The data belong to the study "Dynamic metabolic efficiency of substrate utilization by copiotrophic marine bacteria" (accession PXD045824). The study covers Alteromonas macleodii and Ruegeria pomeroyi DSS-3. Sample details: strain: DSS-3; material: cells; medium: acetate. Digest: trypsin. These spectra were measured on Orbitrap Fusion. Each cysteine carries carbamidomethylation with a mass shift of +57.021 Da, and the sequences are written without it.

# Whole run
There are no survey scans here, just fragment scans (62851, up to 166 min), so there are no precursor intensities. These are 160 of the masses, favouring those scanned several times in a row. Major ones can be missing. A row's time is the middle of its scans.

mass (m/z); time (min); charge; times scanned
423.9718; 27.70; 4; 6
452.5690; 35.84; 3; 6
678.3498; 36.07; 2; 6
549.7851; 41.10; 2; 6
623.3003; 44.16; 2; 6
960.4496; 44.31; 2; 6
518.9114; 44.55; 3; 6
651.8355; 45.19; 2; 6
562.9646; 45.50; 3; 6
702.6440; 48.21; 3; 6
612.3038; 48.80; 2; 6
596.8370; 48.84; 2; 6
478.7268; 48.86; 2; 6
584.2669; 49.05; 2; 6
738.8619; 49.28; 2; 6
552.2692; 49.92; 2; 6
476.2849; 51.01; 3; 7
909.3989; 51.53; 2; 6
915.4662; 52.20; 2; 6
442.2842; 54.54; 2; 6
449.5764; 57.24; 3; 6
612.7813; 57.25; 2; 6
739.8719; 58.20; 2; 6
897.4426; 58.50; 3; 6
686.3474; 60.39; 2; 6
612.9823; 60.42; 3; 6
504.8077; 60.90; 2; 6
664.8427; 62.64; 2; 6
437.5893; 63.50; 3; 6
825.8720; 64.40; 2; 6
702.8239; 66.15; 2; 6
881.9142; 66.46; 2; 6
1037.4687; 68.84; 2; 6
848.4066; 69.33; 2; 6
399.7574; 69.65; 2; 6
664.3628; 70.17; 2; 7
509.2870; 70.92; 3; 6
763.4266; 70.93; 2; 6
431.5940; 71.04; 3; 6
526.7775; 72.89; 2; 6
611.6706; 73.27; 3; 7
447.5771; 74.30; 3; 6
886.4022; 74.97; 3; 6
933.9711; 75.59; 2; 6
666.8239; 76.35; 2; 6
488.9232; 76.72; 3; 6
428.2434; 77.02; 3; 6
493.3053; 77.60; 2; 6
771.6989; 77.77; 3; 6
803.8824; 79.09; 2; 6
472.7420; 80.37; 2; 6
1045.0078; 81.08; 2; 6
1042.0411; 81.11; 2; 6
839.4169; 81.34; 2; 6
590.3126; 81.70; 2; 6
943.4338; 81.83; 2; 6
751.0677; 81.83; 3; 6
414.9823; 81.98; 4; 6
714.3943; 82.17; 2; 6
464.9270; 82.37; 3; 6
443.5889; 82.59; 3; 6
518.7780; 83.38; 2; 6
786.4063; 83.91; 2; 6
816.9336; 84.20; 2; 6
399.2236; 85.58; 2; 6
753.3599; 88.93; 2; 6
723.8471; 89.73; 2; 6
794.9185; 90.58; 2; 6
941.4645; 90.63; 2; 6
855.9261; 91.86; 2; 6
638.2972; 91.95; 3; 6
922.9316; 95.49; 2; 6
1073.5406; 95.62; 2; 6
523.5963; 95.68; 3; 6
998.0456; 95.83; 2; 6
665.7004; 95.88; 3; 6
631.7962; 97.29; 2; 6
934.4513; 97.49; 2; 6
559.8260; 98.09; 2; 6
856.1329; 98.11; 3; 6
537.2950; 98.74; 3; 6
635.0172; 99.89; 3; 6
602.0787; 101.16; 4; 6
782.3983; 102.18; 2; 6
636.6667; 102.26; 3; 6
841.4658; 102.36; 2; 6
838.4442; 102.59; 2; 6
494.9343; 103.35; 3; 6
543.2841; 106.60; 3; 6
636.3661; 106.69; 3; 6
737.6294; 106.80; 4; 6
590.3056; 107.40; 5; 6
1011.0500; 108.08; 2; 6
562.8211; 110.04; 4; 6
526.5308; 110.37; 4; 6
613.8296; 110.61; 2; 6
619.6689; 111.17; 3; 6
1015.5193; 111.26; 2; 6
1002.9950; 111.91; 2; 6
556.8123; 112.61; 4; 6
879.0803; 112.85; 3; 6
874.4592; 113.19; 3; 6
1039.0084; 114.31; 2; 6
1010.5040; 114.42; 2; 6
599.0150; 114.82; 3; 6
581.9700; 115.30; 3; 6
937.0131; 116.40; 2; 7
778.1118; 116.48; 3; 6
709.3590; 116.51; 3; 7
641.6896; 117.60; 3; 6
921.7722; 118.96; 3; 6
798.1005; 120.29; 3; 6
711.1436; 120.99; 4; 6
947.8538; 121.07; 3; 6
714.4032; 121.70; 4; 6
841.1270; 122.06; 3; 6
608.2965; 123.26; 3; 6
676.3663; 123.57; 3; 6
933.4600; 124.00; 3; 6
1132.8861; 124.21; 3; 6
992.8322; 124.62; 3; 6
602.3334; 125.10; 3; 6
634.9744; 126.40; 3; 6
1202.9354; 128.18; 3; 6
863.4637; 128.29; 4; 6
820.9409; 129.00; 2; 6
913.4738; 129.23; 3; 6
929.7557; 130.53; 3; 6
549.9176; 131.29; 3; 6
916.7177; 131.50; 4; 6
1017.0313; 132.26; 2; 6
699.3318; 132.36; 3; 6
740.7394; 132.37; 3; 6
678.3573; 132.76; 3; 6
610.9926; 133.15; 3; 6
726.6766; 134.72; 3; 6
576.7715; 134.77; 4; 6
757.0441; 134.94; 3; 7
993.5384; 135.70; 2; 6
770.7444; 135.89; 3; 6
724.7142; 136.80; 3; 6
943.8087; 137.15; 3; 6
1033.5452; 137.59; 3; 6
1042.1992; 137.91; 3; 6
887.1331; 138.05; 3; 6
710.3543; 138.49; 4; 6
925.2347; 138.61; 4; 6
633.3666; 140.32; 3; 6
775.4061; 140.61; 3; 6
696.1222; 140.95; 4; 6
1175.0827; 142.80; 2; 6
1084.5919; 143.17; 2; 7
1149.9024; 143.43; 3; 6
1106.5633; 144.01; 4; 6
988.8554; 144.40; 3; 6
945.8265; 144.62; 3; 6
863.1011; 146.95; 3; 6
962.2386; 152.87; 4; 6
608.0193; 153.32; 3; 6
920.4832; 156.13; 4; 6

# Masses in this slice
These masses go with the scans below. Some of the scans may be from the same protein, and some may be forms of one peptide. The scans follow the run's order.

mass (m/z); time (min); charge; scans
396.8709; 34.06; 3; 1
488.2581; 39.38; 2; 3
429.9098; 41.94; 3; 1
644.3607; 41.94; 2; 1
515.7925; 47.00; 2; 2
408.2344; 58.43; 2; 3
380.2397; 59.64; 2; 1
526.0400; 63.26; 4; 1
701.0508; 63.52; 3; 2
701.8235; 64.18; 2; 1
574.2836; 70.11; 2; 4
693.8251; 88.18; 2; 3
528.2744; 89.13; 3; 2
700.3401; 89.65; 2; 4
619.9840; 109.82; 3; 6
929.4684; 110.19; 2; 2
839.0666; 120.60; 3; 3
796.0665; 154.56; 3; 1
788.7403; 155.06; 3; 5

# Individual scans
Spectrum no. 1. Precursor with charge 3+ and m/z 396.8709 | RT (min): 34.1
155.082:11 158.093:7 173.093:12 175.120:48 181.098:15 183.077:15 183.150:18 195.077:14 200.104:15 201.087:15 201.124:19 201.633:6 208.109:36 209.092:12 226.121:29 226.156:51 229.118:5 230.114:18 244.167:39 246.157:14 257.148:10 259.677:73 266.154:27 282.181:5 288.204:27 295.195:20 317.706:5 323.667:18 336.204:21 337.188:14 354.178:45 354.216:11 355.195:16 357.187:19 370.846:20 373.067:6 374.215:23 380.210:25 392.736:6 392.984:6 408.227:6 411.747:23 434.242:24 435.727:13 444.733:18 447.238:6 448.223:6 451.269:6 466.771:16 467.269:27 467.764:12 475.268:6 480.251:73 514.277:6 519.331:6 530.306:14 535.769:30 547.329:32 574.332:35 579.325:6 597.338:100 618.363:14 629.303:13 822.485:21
ID: no peptide assigned

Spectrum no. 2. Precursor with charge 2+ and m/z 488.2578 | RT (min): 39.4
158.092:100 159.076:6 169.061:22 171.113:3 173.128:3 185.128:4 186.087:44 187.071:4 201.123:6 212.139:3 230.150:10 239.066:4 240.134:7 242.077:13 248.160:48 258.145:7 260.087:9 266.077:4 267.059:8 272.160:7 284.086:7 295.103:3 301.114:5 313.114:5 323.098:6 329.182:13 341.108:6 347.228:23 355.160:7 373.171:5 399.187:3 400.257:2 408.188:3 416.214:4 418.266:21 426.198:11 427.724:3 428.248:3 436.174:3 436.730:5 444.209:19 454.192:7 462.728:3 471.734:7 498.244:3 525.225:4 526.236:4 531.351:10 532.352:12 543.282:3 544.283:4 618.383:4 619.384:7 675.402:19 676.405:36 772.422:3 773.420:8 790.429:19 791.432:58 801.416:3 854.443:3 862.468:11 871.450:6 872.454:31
ID: NADGSLAVTK [99%]
Protein: Superoxide dismutase (sodB, Q5LQZ2)
Assigned peaks:
- 248.160: y2+
- 347.228: y3+
- 418.266: y4+
- 531.351: y5+
- 618.383: y6+
- 675.402: y7+
- 790.429: y8+
- 186.087: b2+
- 301.114: b3+
- 230.150: y2-H2O+
- 400.257: y4-H2O+
- 772.422: y8-H2O+
- 169.061: b2-NH3+
- 284.086: b3-NH3+
- 341.108: b4-NH3+
- 158.092: a2+
- 159.076: int AD-CO
- 171.113: int AV
- 173.128: int SL-CO
- 185.128: int LA
- 187.071: int AD
- 201.123: int SL
- 240.134: int GSL-H2O
- 242.077: int DGS-H2O
- 258.145: int GSL
- 260.087: int DGS
- 272.160: int SLA
- 329.182: int GSLA
- 373.171: int DGSL

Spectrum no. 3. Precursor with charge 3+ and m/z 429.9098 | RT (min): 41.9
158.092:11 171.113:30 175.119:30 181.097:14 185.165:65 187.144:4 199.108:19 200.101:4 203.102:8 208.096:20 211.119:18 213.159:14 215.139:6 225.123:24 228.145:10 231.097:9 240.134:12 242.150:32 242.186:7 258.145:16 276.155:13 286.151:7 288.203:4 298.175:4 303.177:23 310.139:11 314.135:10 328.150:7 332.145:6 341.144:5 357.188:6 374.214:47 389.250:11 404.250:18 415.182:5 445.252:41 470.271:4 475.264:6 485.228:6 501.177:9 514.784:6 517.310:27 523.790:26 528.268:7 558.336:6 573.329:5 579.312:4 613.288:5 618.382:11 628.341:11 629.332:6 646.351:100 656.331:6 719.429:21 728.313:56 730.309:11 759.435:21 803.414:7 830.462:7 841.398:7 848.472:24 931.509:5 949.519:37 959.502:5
ID: LQPTETTLKEK [99%]
Protein: Phenylalanine--tRNA ligase beta subunit (pheT, Q5LMS3)
Assigned peaks:
- 276.155: y2+
- 404.250: y3+
- 618.382: y5+
- 719.429: y6+
- 848.472: y7+
- 949.519: y8+
- 475.264: y8++
- 523.790: y9++
- 242.150: b2+
- 258.145: y2-H2O+
- 830.462: y7-H2O+
- 931.509: y8-H2O+
- 514.784: y9-H2O++
- 225.123: b2-NH3+
- 310.139: int PTE-H2O
- 314.135: int TET-H2O
- 328.150: int PTE
- 332.145: int TET
Probable second peptide in the scan: VIEQTIR, charge 2, m/z 429.76; its peaks: y1+ 175.119, b2+ 213.159, y2+ 288.203, y3+ 389.250, y4+ 517.310, y5+ 646.351, y6+ 759.435

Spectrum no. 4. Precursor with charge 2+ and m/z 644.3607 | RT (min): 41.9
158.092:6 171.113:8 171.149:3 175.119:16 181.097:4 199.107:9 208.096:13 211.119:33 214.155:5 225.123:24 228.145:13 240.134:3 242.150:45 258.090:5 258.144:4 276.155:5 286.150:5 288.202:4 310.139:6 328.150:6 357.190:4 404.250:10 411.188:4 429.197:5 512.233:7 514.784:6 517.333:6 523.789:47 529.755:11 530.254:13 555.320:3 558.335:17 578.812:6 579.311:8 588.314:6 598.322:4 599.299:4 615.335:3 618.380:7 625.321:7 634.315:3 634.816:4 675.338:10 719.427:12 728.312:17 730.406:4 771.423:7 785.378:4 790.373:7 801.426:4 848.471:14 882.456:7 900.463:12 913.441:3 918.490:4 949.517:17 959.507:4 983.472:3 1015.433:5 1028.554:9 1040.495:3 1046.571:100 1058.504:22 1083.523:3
Same neutral mass as scan 3, at another charge and at about the same time. Recurring here: scan 3's b2+, y2+, y3+, y5+, y6+, y7+, y8+ and y9++.
ID: LQPTETTLKEK [99%]
Protein: Phenylalanine--tRNA ligase beta subunit (pheT, Q5LMS3)
Assigned peaks:
- 276.155: y2+
- 404.250: y3+
- 517.333: y4+
- 618.380: y5+
- 719.427: y6+
- 848.471: y7+
- 949.517: y8+
- 1046.571: y9+
- 523.789: y9++
- 242.150: b2+
- 258.144: y2-H2O+
- 1028.554: y9-H2O+
- 514.784: y9-H2O++
- 578.812: y10-H2O++
- 579.311: y10-NH3++
- 225.123: b2-NH3+
- 214.155: a2+
- 171.113: int PT-CO
- 181.097: int PT-H2O
- 199.107: int PT
- 310.139: int PTE-H2O
- 328.150: int PTE
- 429.197: int PTET
Probable second peptide in the scan: ARPCAGDLAAGAR, charge 2, m/z 643.32; its peaks: y1+ 175.119, b2+ 228.145, y6+ 558.335, b7+ 728.312, b10+ 983.472, b11+ 1040.495, y11+ 1058.504

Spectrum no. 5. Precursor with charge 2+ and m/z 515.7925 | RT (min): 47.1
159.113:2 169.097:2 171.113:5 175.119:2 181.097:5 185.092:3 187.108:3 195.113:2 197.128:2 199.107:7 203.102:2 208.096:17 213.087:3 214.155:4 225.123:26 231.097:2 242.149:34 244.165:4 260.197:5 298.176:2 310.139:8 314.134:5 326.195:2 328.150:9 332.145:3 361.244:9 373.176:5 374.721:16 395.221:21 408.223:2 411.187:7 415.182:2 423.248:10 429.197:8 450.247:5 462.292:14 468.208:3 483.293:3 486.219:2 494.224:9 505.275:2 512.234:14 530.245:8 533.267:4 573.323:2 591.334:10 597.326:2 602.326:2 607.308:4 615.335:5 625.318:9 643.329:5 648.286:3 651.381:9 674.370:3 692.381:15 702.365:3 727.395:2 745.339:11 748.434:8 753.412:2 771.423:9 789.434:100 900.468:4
Compared with scan 4, the neutral mass is about 257.14 Da lighter. Recurring here: that scan's b2+. Shifted by that mass: that scan's y4+ to 260.197 (y2+ here), y5+ to 361.244 (y3+ here), y6+ to 462.292 (y4+ here), y7+ to 591.334 (y5+ here), y8+ to 692.381 (y6+ here).
ID: LQPTETTLK [99%]
Protein: Phenylalanine--tRNA ligase beta subunit (pheT, Q5LMS3)
Assigned peaks:
- 260.197: y2+
- 361.244: y3+
- 462.292: y4+
- 591.334: y5+
- 692.381: y6+
- 789.434: y7+
- 395.221: y7++
- 242.149: b2+
- 573.323: y5-H2O+
- 674.370: y6-H2O+
- 771.423: y7-H2O+
- 900.468: y8-NH3+
- 450.247: y8-H2O++
- 225.123: b2-NH3+
- 214.155: a2+
- 171.113: int PT-CO
- 181.097: int PT-H2O
- 185.092: int TT-H2O
- 199.107: int PT
- 203.102: int TT
- 213.087: int TE-H2O
- 231.097: int TE
- 310.139: int PTE-H2O
- 314.134: int TET-H2O
- 328.150: int PTE
- 332.145: int TET
- 429.197: int PTET
- 530.245: int PTETT
- 643.329: int PTETTL

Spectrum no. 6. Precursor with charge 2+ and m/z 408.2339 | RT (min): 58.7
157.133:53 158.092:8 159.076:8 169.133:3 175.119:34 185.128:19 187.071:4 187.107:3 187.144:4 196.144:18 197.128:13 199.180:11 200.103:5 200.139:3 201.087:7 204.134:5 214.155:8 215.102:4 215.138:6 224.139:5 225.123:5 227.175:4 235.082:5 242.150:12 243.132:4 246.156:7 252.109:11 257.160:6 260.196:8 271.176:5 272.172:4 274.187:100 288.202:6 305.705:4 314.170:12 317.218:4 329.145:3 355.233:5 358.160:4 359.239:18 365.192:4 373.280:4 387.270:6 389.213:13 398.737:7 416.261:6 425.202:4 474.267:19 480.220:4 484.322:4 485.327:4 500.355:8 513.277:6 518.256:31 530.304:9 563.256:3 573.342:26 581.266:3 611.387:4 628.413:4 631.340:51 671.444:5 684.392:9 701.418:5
ID: ALIEDVR [99%]
Protein: Phenylalanine--tRNA ligase beta subunit (pheT, Q5LMS3)
Assigned peaks:
- 175.119: y1+
- 274.187: y2+
- 389.213: y3+
- 518.256: y4+
- 631.340: y5+
- 185.128: b2+
- 158.092: y1-NH3+
- 257.160: y2-NH3+
- 157.133: a2+
- 187.107: int DV-CO
- 199.180: int LI-CO
- 215.102: int DV
- 215.138: int IE-CO
- 225.123: int IE-H2O
- 227.175: int LI
- 243.132: int IE
- 358.160: int IED

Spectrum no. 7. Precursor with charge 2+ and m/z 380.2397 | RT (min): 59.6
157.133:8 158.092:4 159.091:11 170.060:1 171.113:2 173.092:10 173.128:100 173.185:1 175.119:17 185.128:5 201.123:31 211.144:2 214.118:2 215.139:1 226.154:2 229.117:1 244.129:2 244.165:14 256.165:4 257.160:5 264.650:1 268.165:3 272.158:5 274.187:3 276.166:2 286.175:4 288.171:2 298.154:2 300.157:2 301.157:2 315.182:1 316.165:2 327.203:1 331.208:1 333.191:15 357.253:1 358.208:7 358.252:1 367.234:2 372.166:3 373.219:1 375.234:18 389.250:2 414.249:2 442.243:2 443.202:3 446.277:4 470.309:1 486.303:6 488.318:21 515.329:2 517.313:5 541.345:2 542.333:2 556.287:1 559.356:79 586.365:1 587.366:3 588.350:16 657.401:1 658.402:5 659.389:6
ID: SLAITVR [99%]
Protein: Phenylalanine--tRNA ligase beta subunit (pheT, Q5LMS3)
Assigned peaks:
- 175.119: y1+
- 274.187: y2+
- 375.234: y3+
- 488.318: y4+
- 559.356: y5+
- 201.123: b2+
- 272.158: b3+
- 158.092: y1-NH3+
- 257.160: y2-NH3+
- 358.208: y3-NH3+
- 470.309: y4-H2O+
- 541.345: y5-H2O+
- 542.333: y5-NH3+
- 367.234: b4-H2O+
- 173.128: a2+
- 244.165: a3+
- 157.133: int LA-CO
- 185.128: int LA
- 215.139: int IT
- 268.165: int AIT-H2O
- 286.175: int AIT
Probable second peptide in the scan: TAAALWK, charge 2, m/z 380.72; its peaks: b2+ 173.092, b3+ 244.129, y2+ 333.191, y3+ 446.277, y4+ 517.313, y5+ 588.350, y6+ 659.389

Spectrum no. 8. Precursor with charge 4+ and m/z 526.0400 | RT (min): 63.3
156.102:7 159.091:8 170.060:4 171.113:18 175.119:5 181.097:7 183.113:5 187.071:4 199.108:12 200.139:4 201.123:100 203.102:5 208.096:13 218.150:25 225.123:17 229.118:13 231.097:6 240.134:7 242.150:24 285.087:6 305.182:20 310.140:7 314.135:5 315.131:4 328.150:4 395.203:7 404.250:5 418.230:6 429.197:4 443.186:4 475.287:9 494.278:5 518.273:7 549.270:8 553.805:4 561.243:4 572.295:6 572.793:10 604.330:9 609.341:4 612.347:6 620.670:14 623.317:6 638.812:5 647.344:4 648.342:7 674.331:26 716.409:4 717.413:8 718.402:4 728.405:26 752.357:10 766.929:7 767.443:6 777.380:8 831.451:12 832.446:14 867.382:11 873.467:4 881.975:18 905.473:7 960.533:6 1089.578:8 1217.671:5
Relative to scan 3, the neutral mass is about 813.42 Da heavier. Shared peaks include scan 3's b2+. Moved by the same mass, divided by the ion's charge: that scan's y2+ to 1089.578 (y10+ here), y3+ to 1217.671 (y11+ here), y8++ to 881.975 (y16++ here).
ID: LQPTETTLKEKDIEAVSAK [99%]
Protein: Phenylalanine--tRNA ligase beta subunit (pheT, Q5LMS3)
Assigned peaks:
- 218.150: y2+
- 305.182: y3+
- 404.250: y4+
- 475.287: y5+
- 604.330: y6+
- 717.413: y7+
- 832.446: y8+
- 960.533: y9+
- 1089.578: y10+
- 1217.671: y11+
- 609.341: y11++
- 716.409: y13++
- 766.929: y14++
- 831.451: y15++
- 881.975: y16++
- 620.670: y17+++
- 242.150: b2+
- 200.139: y2-H2O+
- 201.123: y2-NH3+
- 873.467: y16-NH3++
- 225.123: b2-NH3+
- 171.113: int AV
- 181.097: int PT-H2O
- 199.108: int PT
- 203.102: int TT
- 231.097: int TE
- 310.140: int PTE-H2O
- 328.150: int PTE
- 429.197: int PTET
Probable second peptide in the scan: DIADQQKEVMAEAK, charge 3, m/z 525.93; its peaks: b2+ 229.118, y4+ 418.230, y5+ 549.270, y6+ 648.342, y7+ 777.380, y8+ 905.473

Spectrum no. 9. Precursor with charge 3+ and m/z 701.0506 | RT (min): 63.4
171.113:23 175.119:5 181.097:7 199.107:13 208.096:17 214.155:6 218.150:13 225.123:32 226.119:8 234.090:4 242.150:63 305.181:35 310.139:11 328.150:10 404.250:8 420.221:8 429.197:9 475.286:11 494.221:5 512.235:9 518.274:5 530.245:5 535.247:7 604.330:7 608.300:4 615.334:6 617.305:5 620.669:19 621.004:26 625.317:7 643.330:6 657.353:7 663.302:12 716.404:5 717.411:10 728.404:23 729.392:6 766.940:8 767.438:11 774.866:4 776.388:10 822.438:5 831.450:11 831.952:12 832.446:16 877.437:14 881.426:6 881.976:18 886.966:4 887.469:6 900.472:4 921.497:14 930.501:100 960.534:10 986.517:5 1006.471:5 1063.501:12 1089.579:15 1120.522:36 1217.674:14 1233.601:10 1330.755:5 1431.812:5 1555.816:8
The same neutral mass as scan 8, at another charge and at about the same time. Recurring here: that scan's y8+, y9+, y10+, y11+, y13++, y15++, y16++ and y17+++.
ID: LQPTETTLKEKDIEAVSAK [99%]
Protein: Phenylalanine--tRNA ligase beta subunit (pheT, Q5LMS3)
Assigned peaks:
- 218.150: y2+
- 305.181: y3+
- 404.250: y4+
- 475.286: y5+
- 604.330: y6+
- 717.411: y7+
- 832.446: y8+
- 960.534: y9+
- 1089.579: y10+
- 1217.674: y11+
- 1330.755: y12+
- 1431.812: y13+
- 716.404: y13++
- 831.450: y15++
- 881.976: y16++
- 930.501: y17++
- 620.669: y17+++
- 242.150: b2+
- 822.438: y15-H2O++
- 921.497: y17-H2O++
- 225.123: b2-NH3+
- 214.155: a2+
- 171.113: int AV
- 181.097: int PT-H2O
- 199.107: int PT
- 226.119: int QP
- 310.139: int PTE-H2O
- 328.150: int PTE
- 429.197: int PTET
- 530.245: int PTETT
- 643.330: int PTETTL
- 621.004: y17+++ 13C
- 831.952: y15++ 13C

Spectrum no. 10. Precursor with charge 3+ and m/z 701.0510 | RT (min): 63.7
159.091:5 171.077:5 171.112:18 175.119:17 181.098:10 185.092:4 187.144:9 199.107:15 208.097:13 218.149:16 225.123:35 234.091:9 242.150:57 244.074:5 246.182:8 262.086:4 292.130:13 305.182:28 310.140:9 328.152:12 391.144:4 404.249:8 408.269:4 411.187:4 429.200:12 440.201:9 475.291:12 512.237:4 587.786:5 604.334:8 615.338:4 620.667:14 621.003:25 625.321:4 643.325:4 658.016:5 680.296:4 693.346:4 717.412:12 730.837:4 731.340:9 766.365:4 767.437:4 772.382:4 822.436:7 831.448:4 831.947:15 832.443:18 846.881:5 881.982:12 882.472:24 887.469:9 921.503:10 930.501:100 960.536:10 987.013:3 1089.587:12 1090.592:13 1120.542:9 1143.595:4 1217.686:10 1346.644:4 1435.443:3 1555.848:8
Same neutral mass as scan 8, in a different charge state and at about the same time. The peaks in common include scan 8's y7+, y8+, y9+, y10+, y11+, y15++, y16++ and y17+++.
ID: LQPTETTLKEKDIEAVSAK [99%]
Protein: Phenylalanine--tRNA ligase beta subunit (pheT, Q5LMS3)
Assigned peaks:
- 218.149: y2+
- 305.182: y3+
- 404.249: y4+
- 475.291: y5+
- 604.334: y6+
- 717.412: y7+
- 832.443: y8+
- 960.536: y9+
- 1089.587: y10+
- 1217.686: y11+
- 831.448: y15++
- 881.982: y16++
- 930.501: y17++
- 620.667: y17+++
- 242.150: b2+
- 822.436: y15-H2O++
- 921.503: y17-H2O++
- 225.123: b2-NH3+
- 171.112: int AV
- 181.098: int PT-H2O
- 199.107: int PT
- 310.140: int PTE-H2O
- 328.152: int PTE
- 429.200: int PTET
- 643.325: int PTETTL
- 621.003: y17+++ 13C
- 1090.592: y10+ 13C

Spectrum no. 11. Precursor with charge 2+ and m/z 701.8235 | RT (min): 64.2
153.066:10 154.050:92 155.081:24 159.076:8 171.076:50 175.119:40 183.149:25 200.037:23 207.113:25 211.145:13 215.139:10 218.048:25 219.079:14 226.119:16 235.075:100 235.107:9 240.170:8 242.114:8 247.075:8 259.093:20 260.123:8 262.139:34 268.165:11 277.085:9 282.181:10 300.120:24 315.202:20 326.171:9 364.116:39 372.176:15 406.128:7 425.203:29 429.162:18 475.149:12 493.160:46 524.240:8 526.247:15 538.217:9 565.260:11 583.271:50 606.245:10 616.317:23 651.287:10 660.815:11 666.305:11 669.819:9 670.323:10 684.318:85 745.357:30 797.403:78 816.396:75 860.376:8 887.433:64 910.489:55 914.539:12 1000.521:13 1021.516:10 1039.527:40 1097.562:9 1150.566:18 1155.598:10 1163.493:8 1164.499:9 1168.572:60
ID: SM[+15.9949]EEIITGTYDK [99%]
Protein: Superoxide dismutase (sodB, Q5LQZ2)
Assigned peaks:
- 262.139: y2+
- 425.203: y3+
- 526.247: y4+
- 583.271: y5+
- 684.318: y6+
- 797.403: y7+
- 910.489: y8+
- 1039.527: y9+
- 1168.572: y10+
- 235.075: b2+
- 364.116: b3+
- 493.160: b4+
- 606.245: b5+
- 565.260: y5-H2O+
- 666.305: y6-H2O+
- 1021.516: y9-H2O+
- 1150.566: y10-H2O+
- 171.076: b2-CH4SO+
- 300.120: b3-CH4SO+
- 429.162: b4-CH4SO+
- 475.149: b4-H2O+
- 159.076: int TG
- 215.139: int IT
- 242.114: int TGT-H2O
- 259.093: int EE
- 260.123: int TGT
- 277.085: int M[+15.9949]E
- 372.176: int EEI
- 406.128: int M[+15.9949]EE
Probable second peptide in the scan: DMGPLAAENNGGVR, charge 2, m/z 700.83; its peaks: y1+ 175.119, b2+ 247.075, y6+ 616.317, y7+ 745.357, y8+ 816.396, y9+ 887.433, y10+ 1000.521, y11+ 1097.562

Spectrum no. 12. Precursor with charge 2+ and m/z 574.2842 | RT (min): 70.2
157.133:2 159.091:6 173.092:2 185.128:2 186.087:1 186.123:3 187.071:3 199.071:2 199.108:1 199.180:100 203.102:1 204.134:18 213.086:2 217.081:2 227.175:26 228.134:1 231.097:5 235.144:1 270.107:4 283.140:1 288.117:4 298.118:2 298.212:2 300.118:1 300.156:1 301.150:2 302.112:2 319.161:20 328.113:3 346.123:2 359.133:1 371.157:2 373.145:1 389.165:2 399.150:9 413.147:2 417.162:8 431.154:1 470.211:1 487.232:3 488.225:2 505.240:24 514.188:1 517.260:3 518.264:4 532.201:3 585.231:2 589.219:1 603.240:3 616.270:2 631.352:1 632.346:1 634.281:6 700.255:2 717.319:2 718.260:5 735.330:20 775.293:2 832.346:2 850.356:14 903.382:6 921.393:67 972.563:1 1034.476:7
ID: LIADTEWDGK [99%]
Protein: Superoxide dismutase (sodB, Q5LQZ2)
Assigned peaks:
- 204.134: y2+
- 319.161: y3+
- 505.240: y4+
- 634.281: y5+
- 735.330: y6+
- 850.356: y7+
- 921.393: y8+
- 1034.476: y9+
- 227.175: b2+
- 298.212: b3+
- 186.123: y2-H2O+
- 301.150: y3-H2O+
- 487.232: y4-H2O+
- 616.270: y5-H2O+
- 717.319: y6-H2O+
- 832.346: y7-H2O+
- 903.382: y8-H2O+
- 199.180: a2+
- 157.133: int IA-CO
- 185.128: int IA
- 187.071: int AD
- 199.071: int DT-H2O
- 203.102: int TE-CO
- 213.086: int TE-H2O
- 217.081: int DT
- 231.097: int TE
- 270.107: int ADT-H2O
- 288.117: int ADT
- 300.156: int IAD
- 302.112: int WD
- 328.113: int DTE-H2O
- 346.123: int DTE
- 359.133: int WDG
- 413.147: int EWD-H2O
- 417.162: int ADTE
- 431.154: int EWD
- 532.201: int DTEW
- 159.091: immonium W

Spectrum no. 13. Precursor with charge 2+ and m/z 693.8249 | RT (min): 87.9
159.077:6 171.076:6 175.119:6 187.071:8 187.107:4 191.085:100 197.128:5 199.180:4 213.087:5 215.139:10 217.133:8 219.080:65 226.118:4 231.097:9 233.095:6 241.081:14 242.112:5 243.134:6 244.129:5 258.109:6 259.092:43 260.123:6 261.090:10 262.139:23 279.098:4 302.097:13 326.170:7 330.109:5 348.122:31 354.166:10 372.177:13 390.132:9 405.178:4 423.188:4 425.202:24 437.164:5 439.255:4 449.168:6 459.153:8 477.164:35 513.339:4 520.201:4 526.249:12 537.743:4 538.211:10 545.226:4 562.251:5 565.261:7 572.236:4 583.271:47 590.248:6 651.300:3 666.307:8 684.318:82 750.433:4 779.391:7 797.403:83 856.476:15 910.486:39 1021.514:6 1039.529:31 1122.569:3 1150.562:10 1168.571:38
Relative to scan 11, the neutral mass is about 16.00 Da lighter. Recurring here: scan 11's y3+, y4+, y5+, y6+, y7+, y8+, y9+ and y10+. Moved by the same mass: scan 11's b2+ to 219.080, b3+ to 348.122, b4+ to 477.164, b5+ to 590.248.
ID: SMEEIITGTYDK [99%]
Protein: Superoxide dismutase (sodB, Q5LQZ2)
Assigned peaks:
- 262.139: y2+
- 425.202: y3+
- 526.249: y4+
- 583.271: y5+
- 684.318: y6+
- 797.403: y7+
- 910.486: y8+
- 1039.529: y9+
- 1168.571: y10+
- 219.080: b2+
- 348.122: b3+
- 477.164: b4+
- 590.248: b5+
- 244.129: y2-H2O+
- 565.261: y5-H2O+
- 666.307: y6-H2O+
- 779.391: y7-H2O+
- 1021.514: y9-H2O+
- 1150.562: y10-H2O+
- 330.109: b3-H2O+
- 459.153: b4-H2O+
- 572.236: b5-H2O+
- 191.085: a2+
- 449.168: a4+
- 562.251: a5+
- 159.077: int TG
- 197.128: int IT-H2O
- 215.139: int IT
- 231.097: int EE-CO
- 233.095: int ME-CO
- 241.081: int EE-H2O
- 242.112: int TGT-H2O
- 243.134: int EI
- 259.092: int EE
- 260.123: int TGT
- 261.090: int ME
- 279.098: int YD
- 354.166: int EEI-H2O
- 372.177: int EEI
- 390.132: int MEE
- 423.188: int TGTY
- 437.164: int GTYD

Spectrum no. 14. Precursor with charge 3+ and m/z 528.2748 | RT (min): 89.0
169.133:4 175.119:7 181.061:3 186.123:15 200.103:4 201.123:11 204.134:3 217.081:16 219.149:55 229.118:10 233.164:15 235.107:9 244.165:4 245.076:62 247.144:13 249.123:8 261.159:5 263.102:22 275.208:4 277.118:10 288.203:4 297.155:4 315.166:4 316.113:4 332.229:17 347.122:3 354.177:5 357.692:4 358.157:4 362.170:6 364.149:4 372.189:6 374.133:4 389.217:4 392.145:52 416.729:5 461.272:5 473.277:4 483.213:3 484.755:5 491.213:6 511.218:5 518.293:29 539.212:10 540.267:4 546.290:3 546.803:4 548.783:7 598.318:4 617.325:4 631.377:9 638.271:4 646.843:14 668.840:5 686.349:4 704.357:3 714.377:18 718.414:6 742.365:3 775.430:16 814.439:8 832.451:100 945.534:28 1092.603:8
ID: VFDEFIGGSLGEGKK [99%]
Protein: Phenylalanine--tRNA ligase beta subunit (pheT, Q5LMS3)
Assigned peaks:
- 275.208: y2+
- 332.229: y3+
- 461.272: y4+
- 518.293: y5+
- 631.377: y6+
- 718.414: y7+
- 775.430: y8+
- 832.451: y9+
- 416.729: y9++
- 945.534: y10+
- 1092.603: y11+
- 546.803: y11++
- 668.840: y13++
- 247.144: b2+
- 362.170: b3+
- 491.213: b4+
- 814.439: y9-H2O+
- 219.149: a2+
- 186.123: int GK
- 201.123: int SL
- 217.081: int DE-CO
- 233.164: int FI-CO
- 235.107: int FD-CO
- 245.076: int DE
- 249.123: int EF-CO
- 261.159: int FI
- 263.102: int FD
- 277.118: int EF
- 297.155: int EGK-H2O
- 315.166: int EGK
- 372.189: int GEGK
- 374.133: int FDE-H2O
- 392.145: int FDE
- 539.212: int FDEF

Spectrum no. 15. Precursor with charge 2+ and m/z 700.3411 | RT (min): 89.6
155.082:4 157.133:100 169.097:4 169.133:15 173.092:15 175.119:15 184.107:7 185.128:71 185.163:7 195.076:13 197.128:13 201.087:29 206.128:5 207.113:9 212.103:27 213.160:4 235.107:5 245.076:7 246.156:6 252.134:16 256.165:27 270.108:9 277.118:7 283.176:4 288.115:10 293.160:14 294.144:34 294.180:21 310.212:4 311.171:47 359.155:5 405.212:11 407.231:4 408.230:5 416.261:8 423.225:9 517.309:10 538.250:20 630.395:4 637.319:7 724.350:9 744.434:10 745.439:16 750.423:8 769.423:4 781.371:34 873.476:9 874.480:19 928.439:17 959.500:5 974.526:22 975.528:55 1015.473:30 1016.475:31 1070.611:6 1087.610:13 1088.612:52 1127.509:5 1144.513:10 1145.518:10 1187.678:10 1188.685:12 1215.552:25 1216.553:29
ID: AIAESFGSVDEFK [99%]
Protein: Superoxide dismutase (sodB, Q5LQZ2)
Assigned peaks:
- 294.180: y2+
- 423.225: y3+
- 538.250: y4+
- 637.319: y5+
- 724.350: y6+
- 781.371: y7+
- 928.439: y8+
- 1015.473: y9+
- 1144.513: y10+
- 1215.552: y11+
- 185.128: b2+
- 256.165: b3+
- 405.212: y3-H2O+
- 157.133: a2+
- 359.155: int GSVD
- 1016.475: y9+ 13C
- 1145.518: y10+ 13C
- 1216.553: y11+ 13C
Probable second peptide in the scan: NPVLTENLTGLAR, charge 2, m/z 699.39; its peaks: y1+ 175.119, b2+ 212.103, y2+ 246.156, b3+ 311.171, y4+ 416.261, y5+ 517.309, y6+ 630.395, y7+ 744.434, y8+ 873.476, y9+ 974.526, y10+ 1087.610

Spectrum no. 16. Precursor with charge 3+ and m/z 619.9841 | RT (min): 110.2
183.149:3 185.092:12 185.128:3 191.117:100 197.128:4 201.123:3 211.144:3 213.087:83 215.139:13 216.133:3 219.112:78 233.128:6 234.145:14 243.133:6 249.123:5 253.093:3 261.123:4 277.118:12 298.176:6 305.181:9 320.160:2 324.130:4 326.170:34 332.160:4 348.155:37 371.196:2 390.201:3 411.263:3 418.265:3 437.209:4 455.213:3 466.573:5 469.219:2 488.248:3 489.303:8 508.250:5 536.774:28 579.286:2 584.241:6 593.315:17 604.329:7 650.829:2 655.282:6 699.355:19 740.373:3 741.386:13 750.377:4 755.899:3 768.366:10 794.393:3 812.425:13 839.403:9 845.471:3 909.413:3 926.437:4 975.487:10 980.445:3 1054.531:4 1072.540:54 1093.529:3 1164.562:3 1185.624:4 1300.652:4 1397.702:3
ID: AFELPDLPYAHDALASK [99%]
Protein: Superoxide dismutase (sodB, Q5LQZ2)
Assigned peaks:
- 234.145: y2+
- 305.181: y3+
- 418.265: y4+
- 489.303: y5+
- 604.329: y6+
- 741.386: y7+
- 371.196: y7++
- 812.425: y8+
- 975.487: y9+
- 488.248: y9++
- 1072.540: y10+
- 536.774: y10++
- 1185.624: y11+
- 593.315: y11++
- 1300.652: y12+
- 650.829: y12++
- 1397.702: y13+
- 699.355: y13++
- 755.899: y14++
- 219.112: b2+
- 348.155: b3+
- 216.133: y2-H2O+
- 201.123: y4-NH3++
- 1054.531: y10-H2O+
- 191.117: a2+
- 320.160: a3+
- 183.149: int LP-CO
- 185.092: int PD-CO
- 185.128: int AL
- 211.144: int LP
- 213.087: int PD
- 215.139: int EL-CO
- 233.128: int PY-CO
- 243.133: int EL
- 249.123: int FE-CO
- 253.093: int HD
- 261.123: int PY
- 277.118: int FE
- 324.130: int AHD
- 326.170: int LPD
- 332.160: int PYA
- 390.201: int FEL
- 455.213: int ELPD
- 469.219: int PYAH
- 584.241: int PYAHD
- 655.282: int PYAHDA

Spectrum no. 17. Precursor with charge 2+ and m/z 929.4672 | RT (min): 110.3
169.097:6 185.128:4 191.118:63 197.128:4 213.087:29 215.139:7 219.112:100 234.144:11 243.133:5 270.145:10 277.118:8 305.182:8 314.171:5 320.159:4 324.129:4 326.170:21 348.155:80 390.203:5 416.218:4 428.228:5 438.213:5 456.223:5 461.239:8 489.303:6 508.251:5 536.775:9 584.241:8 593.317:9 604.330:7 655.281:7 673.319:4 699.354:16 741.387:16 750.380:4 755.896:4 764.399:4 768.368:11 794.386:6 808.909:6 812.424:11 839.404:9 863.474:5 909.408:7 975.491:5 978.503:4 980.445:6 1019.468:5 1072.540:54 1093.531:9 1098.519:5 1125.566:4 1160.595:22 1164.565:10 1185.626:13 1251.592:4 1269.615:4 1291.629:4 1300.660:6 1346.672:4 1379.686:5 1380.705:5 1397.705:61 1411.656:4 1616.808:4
The same neutral mass as scan 16, in a different charge state and at about the same time. Recurring here: scan 16's y10+, y10++, y11+, y11++, y12+, y13+, y13++ and y14++.
ID: AFELPDLPYAHDALASK [90%]
Protein: Superoxide dismutase (sodB, Q5LQZ2)
Assigned peaks:
- 234.144: y2+
- 305.182: y3+
- 489.303: y5+
- 604.330: y6+
- 741.387: y7+
- 812.424: y8+
- 975.491: y9+
- 1072.540: y10+
- 536.775: y10++
- 1185.626: y11+
- 593.317: y11++
- 1300.660: y12+
- 1397.705: y13+
- 699.354: y13++
- 755.896: y14++
- 219.112: b2+
- 348.155: b3+
- 461.239: b4+
- 673.319: b6+
- 1379.686: y13-H2O+
- 191.118: a2+
- 320.159: a3+
- 185.128: int AL
- 213.087: int PD
- 215.139: int EL-CO
- 243.133: int EL
- 277.118: int FE
- 324.129: int AHD
- 326.170: int LPD
- 390.203: int FEL
- 584.241: int PYAHD
- 655.281: int PYAHDA
Probable second peptide in the scan: DFGGAGNDFDVNTFNLR, charge 2, m/z 929.92; its peaks: y6+ 764.399, y7+ 863.474, y8+ 978.503, y9+ 1125.566, y12+ 1411.656

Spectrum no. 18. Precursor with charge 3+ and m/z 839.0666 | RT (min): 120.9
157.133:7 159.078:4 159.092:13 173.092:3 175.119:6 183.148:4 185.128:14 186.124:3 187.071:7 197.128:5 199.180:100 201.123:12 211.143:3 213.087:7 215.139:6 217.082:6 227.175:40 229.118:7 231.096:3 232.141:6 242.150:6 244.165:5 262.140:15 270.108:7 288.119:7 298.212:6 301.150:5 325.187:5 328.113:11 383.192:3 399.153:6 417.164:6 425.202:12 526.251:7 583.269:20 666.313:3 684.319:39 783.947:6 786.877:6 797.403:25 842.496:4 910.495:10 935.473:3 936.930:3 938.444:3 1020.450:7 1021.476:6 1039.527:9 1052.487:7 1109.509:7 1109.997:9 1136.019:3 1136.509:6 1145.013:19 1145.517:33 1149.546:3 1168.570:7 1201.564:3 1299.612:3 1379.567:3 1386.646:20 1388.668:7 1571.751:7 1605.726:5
Against scan 13, this peptide measures about 1128.54 Da heavier. Recurring here: scan 13's y3+, y4+, y5+, y6+, y7+, y8+, y9+ and y10+. Shifted by that mass: scan 13's b4+ to 1605.726 (b14+ here).
ID: LIADTEWDGKSMEEIITGTYDK [99%]
Protein: Superoxide dismutase (sodB, Q5LQZ2)
Assigned peaks:
- 262.140: y2+
- 425.202: y3+
- 526.251: y4+
- 583.269: y5+
- 684.319: y6+
- 797.403: y7+
- 910.495: y8+
- 1039.527: y9+
- 1168.570: y10+
- 1299.612: y11+
- 1386.646: y12+
- 1571.751: y14+
- 936.930: y16++
- 1109.509: y19++
- 1145.013: y20++
- 1201.564: y21++
- 227.175: b2+
- 298.212: b3+
- 1605.726: b14+
- 666.313: y6-H2O+
- 1136.019: y20-H2O++
- 1136.509: y20-NH3++
- 199.180: a2+
- 157.133: int IA-CO
- 159.078: int TG
- 185.128: int IA
- 186.124: int GK
- 187.071: int AD
- 197.128: int IT-H2O
- 213.087: int TE-H2O
- 215.139: int IT
- 217.082: int DT
- 231.096: int TE
- 270.108: int ADT-H2O
- 288.119: int ADT
- 301.150: int DGK
- 417.164: int ADTE
- 159.092: immonium W
- 1145.517: y20++ 13C

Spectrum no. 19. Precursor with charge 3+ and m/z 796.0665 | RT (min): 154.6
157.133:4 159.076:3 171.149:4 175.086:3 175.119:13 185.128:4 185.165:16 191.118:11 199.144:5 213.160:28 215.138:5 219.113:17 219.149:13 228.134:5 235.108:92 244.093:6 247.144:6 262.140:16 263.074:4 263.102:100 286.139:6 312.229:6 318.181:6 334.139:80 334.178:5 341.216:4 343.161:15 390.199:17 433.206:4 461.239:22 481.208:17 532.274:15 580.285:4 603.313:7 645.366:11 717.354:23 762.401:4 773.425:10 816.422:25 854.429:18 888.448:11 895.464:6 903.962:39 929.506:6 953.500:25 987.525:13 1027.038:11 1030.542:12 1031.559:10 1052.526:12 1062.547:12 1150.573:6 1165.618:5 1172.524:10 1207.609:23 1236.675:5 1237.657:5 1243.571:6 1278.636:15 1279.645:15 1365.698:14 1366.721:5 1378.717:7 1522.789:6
ID: DFAFVVDAGVEALTLVNAAAGADK with a sodium ion in place of a proton (+21.982 Da) (unlocalised) [90%]
Protein: Phenylalanine--tRNA ligase beta subunit (pheT, Q5LMS3)
Assigned peaks:
- 262.140: y2+
- 390.199: y4+
- 461.239: y5+
- 532.274: y6+
- 603.313: y7+
- 717.354: y8+
- 816.422: y9+
- 929.506: y10+
- 1030.542: y11+
- 1365.698: y14+
- 854.429: y18++
- 903.962: y19++
- 953.500: y20++
- 1027.038: y21++
- 1062.547: y22++
- 263.102: b2+
- 334.139: b3+
- 481.208: b4+
- 580.285: b5+
- 1172.524: b11+
- 1243.571: b12+
- 895.464: y19-NH3++
- 235.108: a2+
- 157.133: int AL-CO
- 171.149: int VV-CO
- 185.128: int AL
- 185.165: int LV-CO
- 191.118: int FA-CO
- 199.144: int VV
- 213.160: int LV
- 215.138: int LT
- 219.113: int FA
- 219.149: int FV-CO
- 228.134: int AGV
- 244.093: int DAG
- 247.144: int FV
- 286.139: int VDA
- 318.181: int AFV
- 343.161: int VDAG

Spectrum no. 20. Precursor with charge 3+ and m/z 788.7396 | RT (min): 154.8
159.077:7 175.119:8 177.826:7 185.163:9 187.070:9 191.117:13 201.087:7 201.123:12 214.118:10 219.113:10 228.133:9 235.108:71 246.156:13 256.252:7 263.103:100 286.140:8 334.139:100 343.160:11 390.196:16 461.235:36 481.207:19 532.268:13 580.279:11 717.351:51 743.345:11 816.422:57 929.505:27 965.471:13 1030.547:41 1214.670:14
Against scan 19, the neutral mass is about 21.98 Da lighter. Recurring here: scan 19's b5+, y4+, y5+, y6+, y8+, y9+, y10+ and y11+.
ID: DFAFVVDAGVEALTLVNAAAGADK [99%]
Protein: Phenylalanine--tRNA ligase beta subunit (pheT, Q5LMS3)
Assigned peaks:
- 390.196: y4+
- 461.235: y5+
- 532.268: y6+
- 717.351: y8+
- 816.422: y9+
- 929.505: y10+
- 1030.547: y11+
- 1214.670: y13+
- 263.103: b2+
- 334.139: b3+
- 481.207: b4+
- 580.279: b5+
- 235.108: a2+
- 159.077: int DA-CO
- 187.070: int DA
- 191.117: int FA-CO
- 201.087: int EA
- 214.118: int VN
- 219.113: int FA
- 228.133: int AGV
- 286.140: int VDA
- 343.160: int VDAG

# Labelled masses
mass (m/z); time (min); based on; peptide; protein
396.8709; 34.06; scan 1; not assigned; -
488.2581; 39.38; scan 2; NADGSLAVTK; sodB
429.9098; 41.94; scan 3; LQPTETTLKEK; pheT
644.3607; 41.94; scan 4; LQPTETTLKEK; pheT
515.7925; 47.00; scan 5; LQPTETTLK; pheT
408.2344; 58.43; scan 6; ALIEDVR; pheT
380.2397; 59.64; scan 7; SLAITVR; pheT
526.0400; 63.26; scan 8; LQPTETTLKEKDIEAVSAK; pheT
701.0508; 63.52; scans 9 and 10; LQPTETTLKEKDIEAVSAK; pheT
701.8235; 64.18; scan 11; SM[+15.9949]EEIITGTYDK; sodB
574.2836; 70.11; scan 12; LIADTEWDGK; sodB
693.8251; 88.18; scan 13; SMEEIITGTYDK; sodB
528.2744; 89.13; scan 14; VFDEFIGGSLGEGKK; pheT
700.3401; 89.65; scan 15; AIAESFGSVDEFK; sodB
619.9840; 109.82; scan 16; AFELPDLPYAHDALASK; sodB
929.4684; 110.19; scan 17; AFELPDLPYAHDALASK; sodB
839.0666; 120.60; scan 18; LIADTEWDGKSMEEIITGTYDK; sodB
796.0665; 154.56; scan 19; DFAFVVDAGVEALTLVNAAAGADK with a sodium ion in place of a proton (+21.982 Da); the site is not settled; pheT
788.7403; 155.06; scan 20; DFAFVVDAGVEALTLVNAAAGADK; pheT

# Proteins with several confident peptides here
- Scans 2, 11, 12, 13, 15, 16, 17 and 18: 6 peptides of Superoxide dismutase (sodB, Q5LQZ2). These scans cover residues 2-18, 43-64, 103-115 and 136-145 of its 199 residues.
- Scans 3, 4, 5, 6, 7, 8, 9, 10, 14, 19 and 20: 7 peptides of Phenylalanine--tRNA ligase beta subunit (pheT, Q5LMS3). These scans cover residues 712-783 of its 798 residues.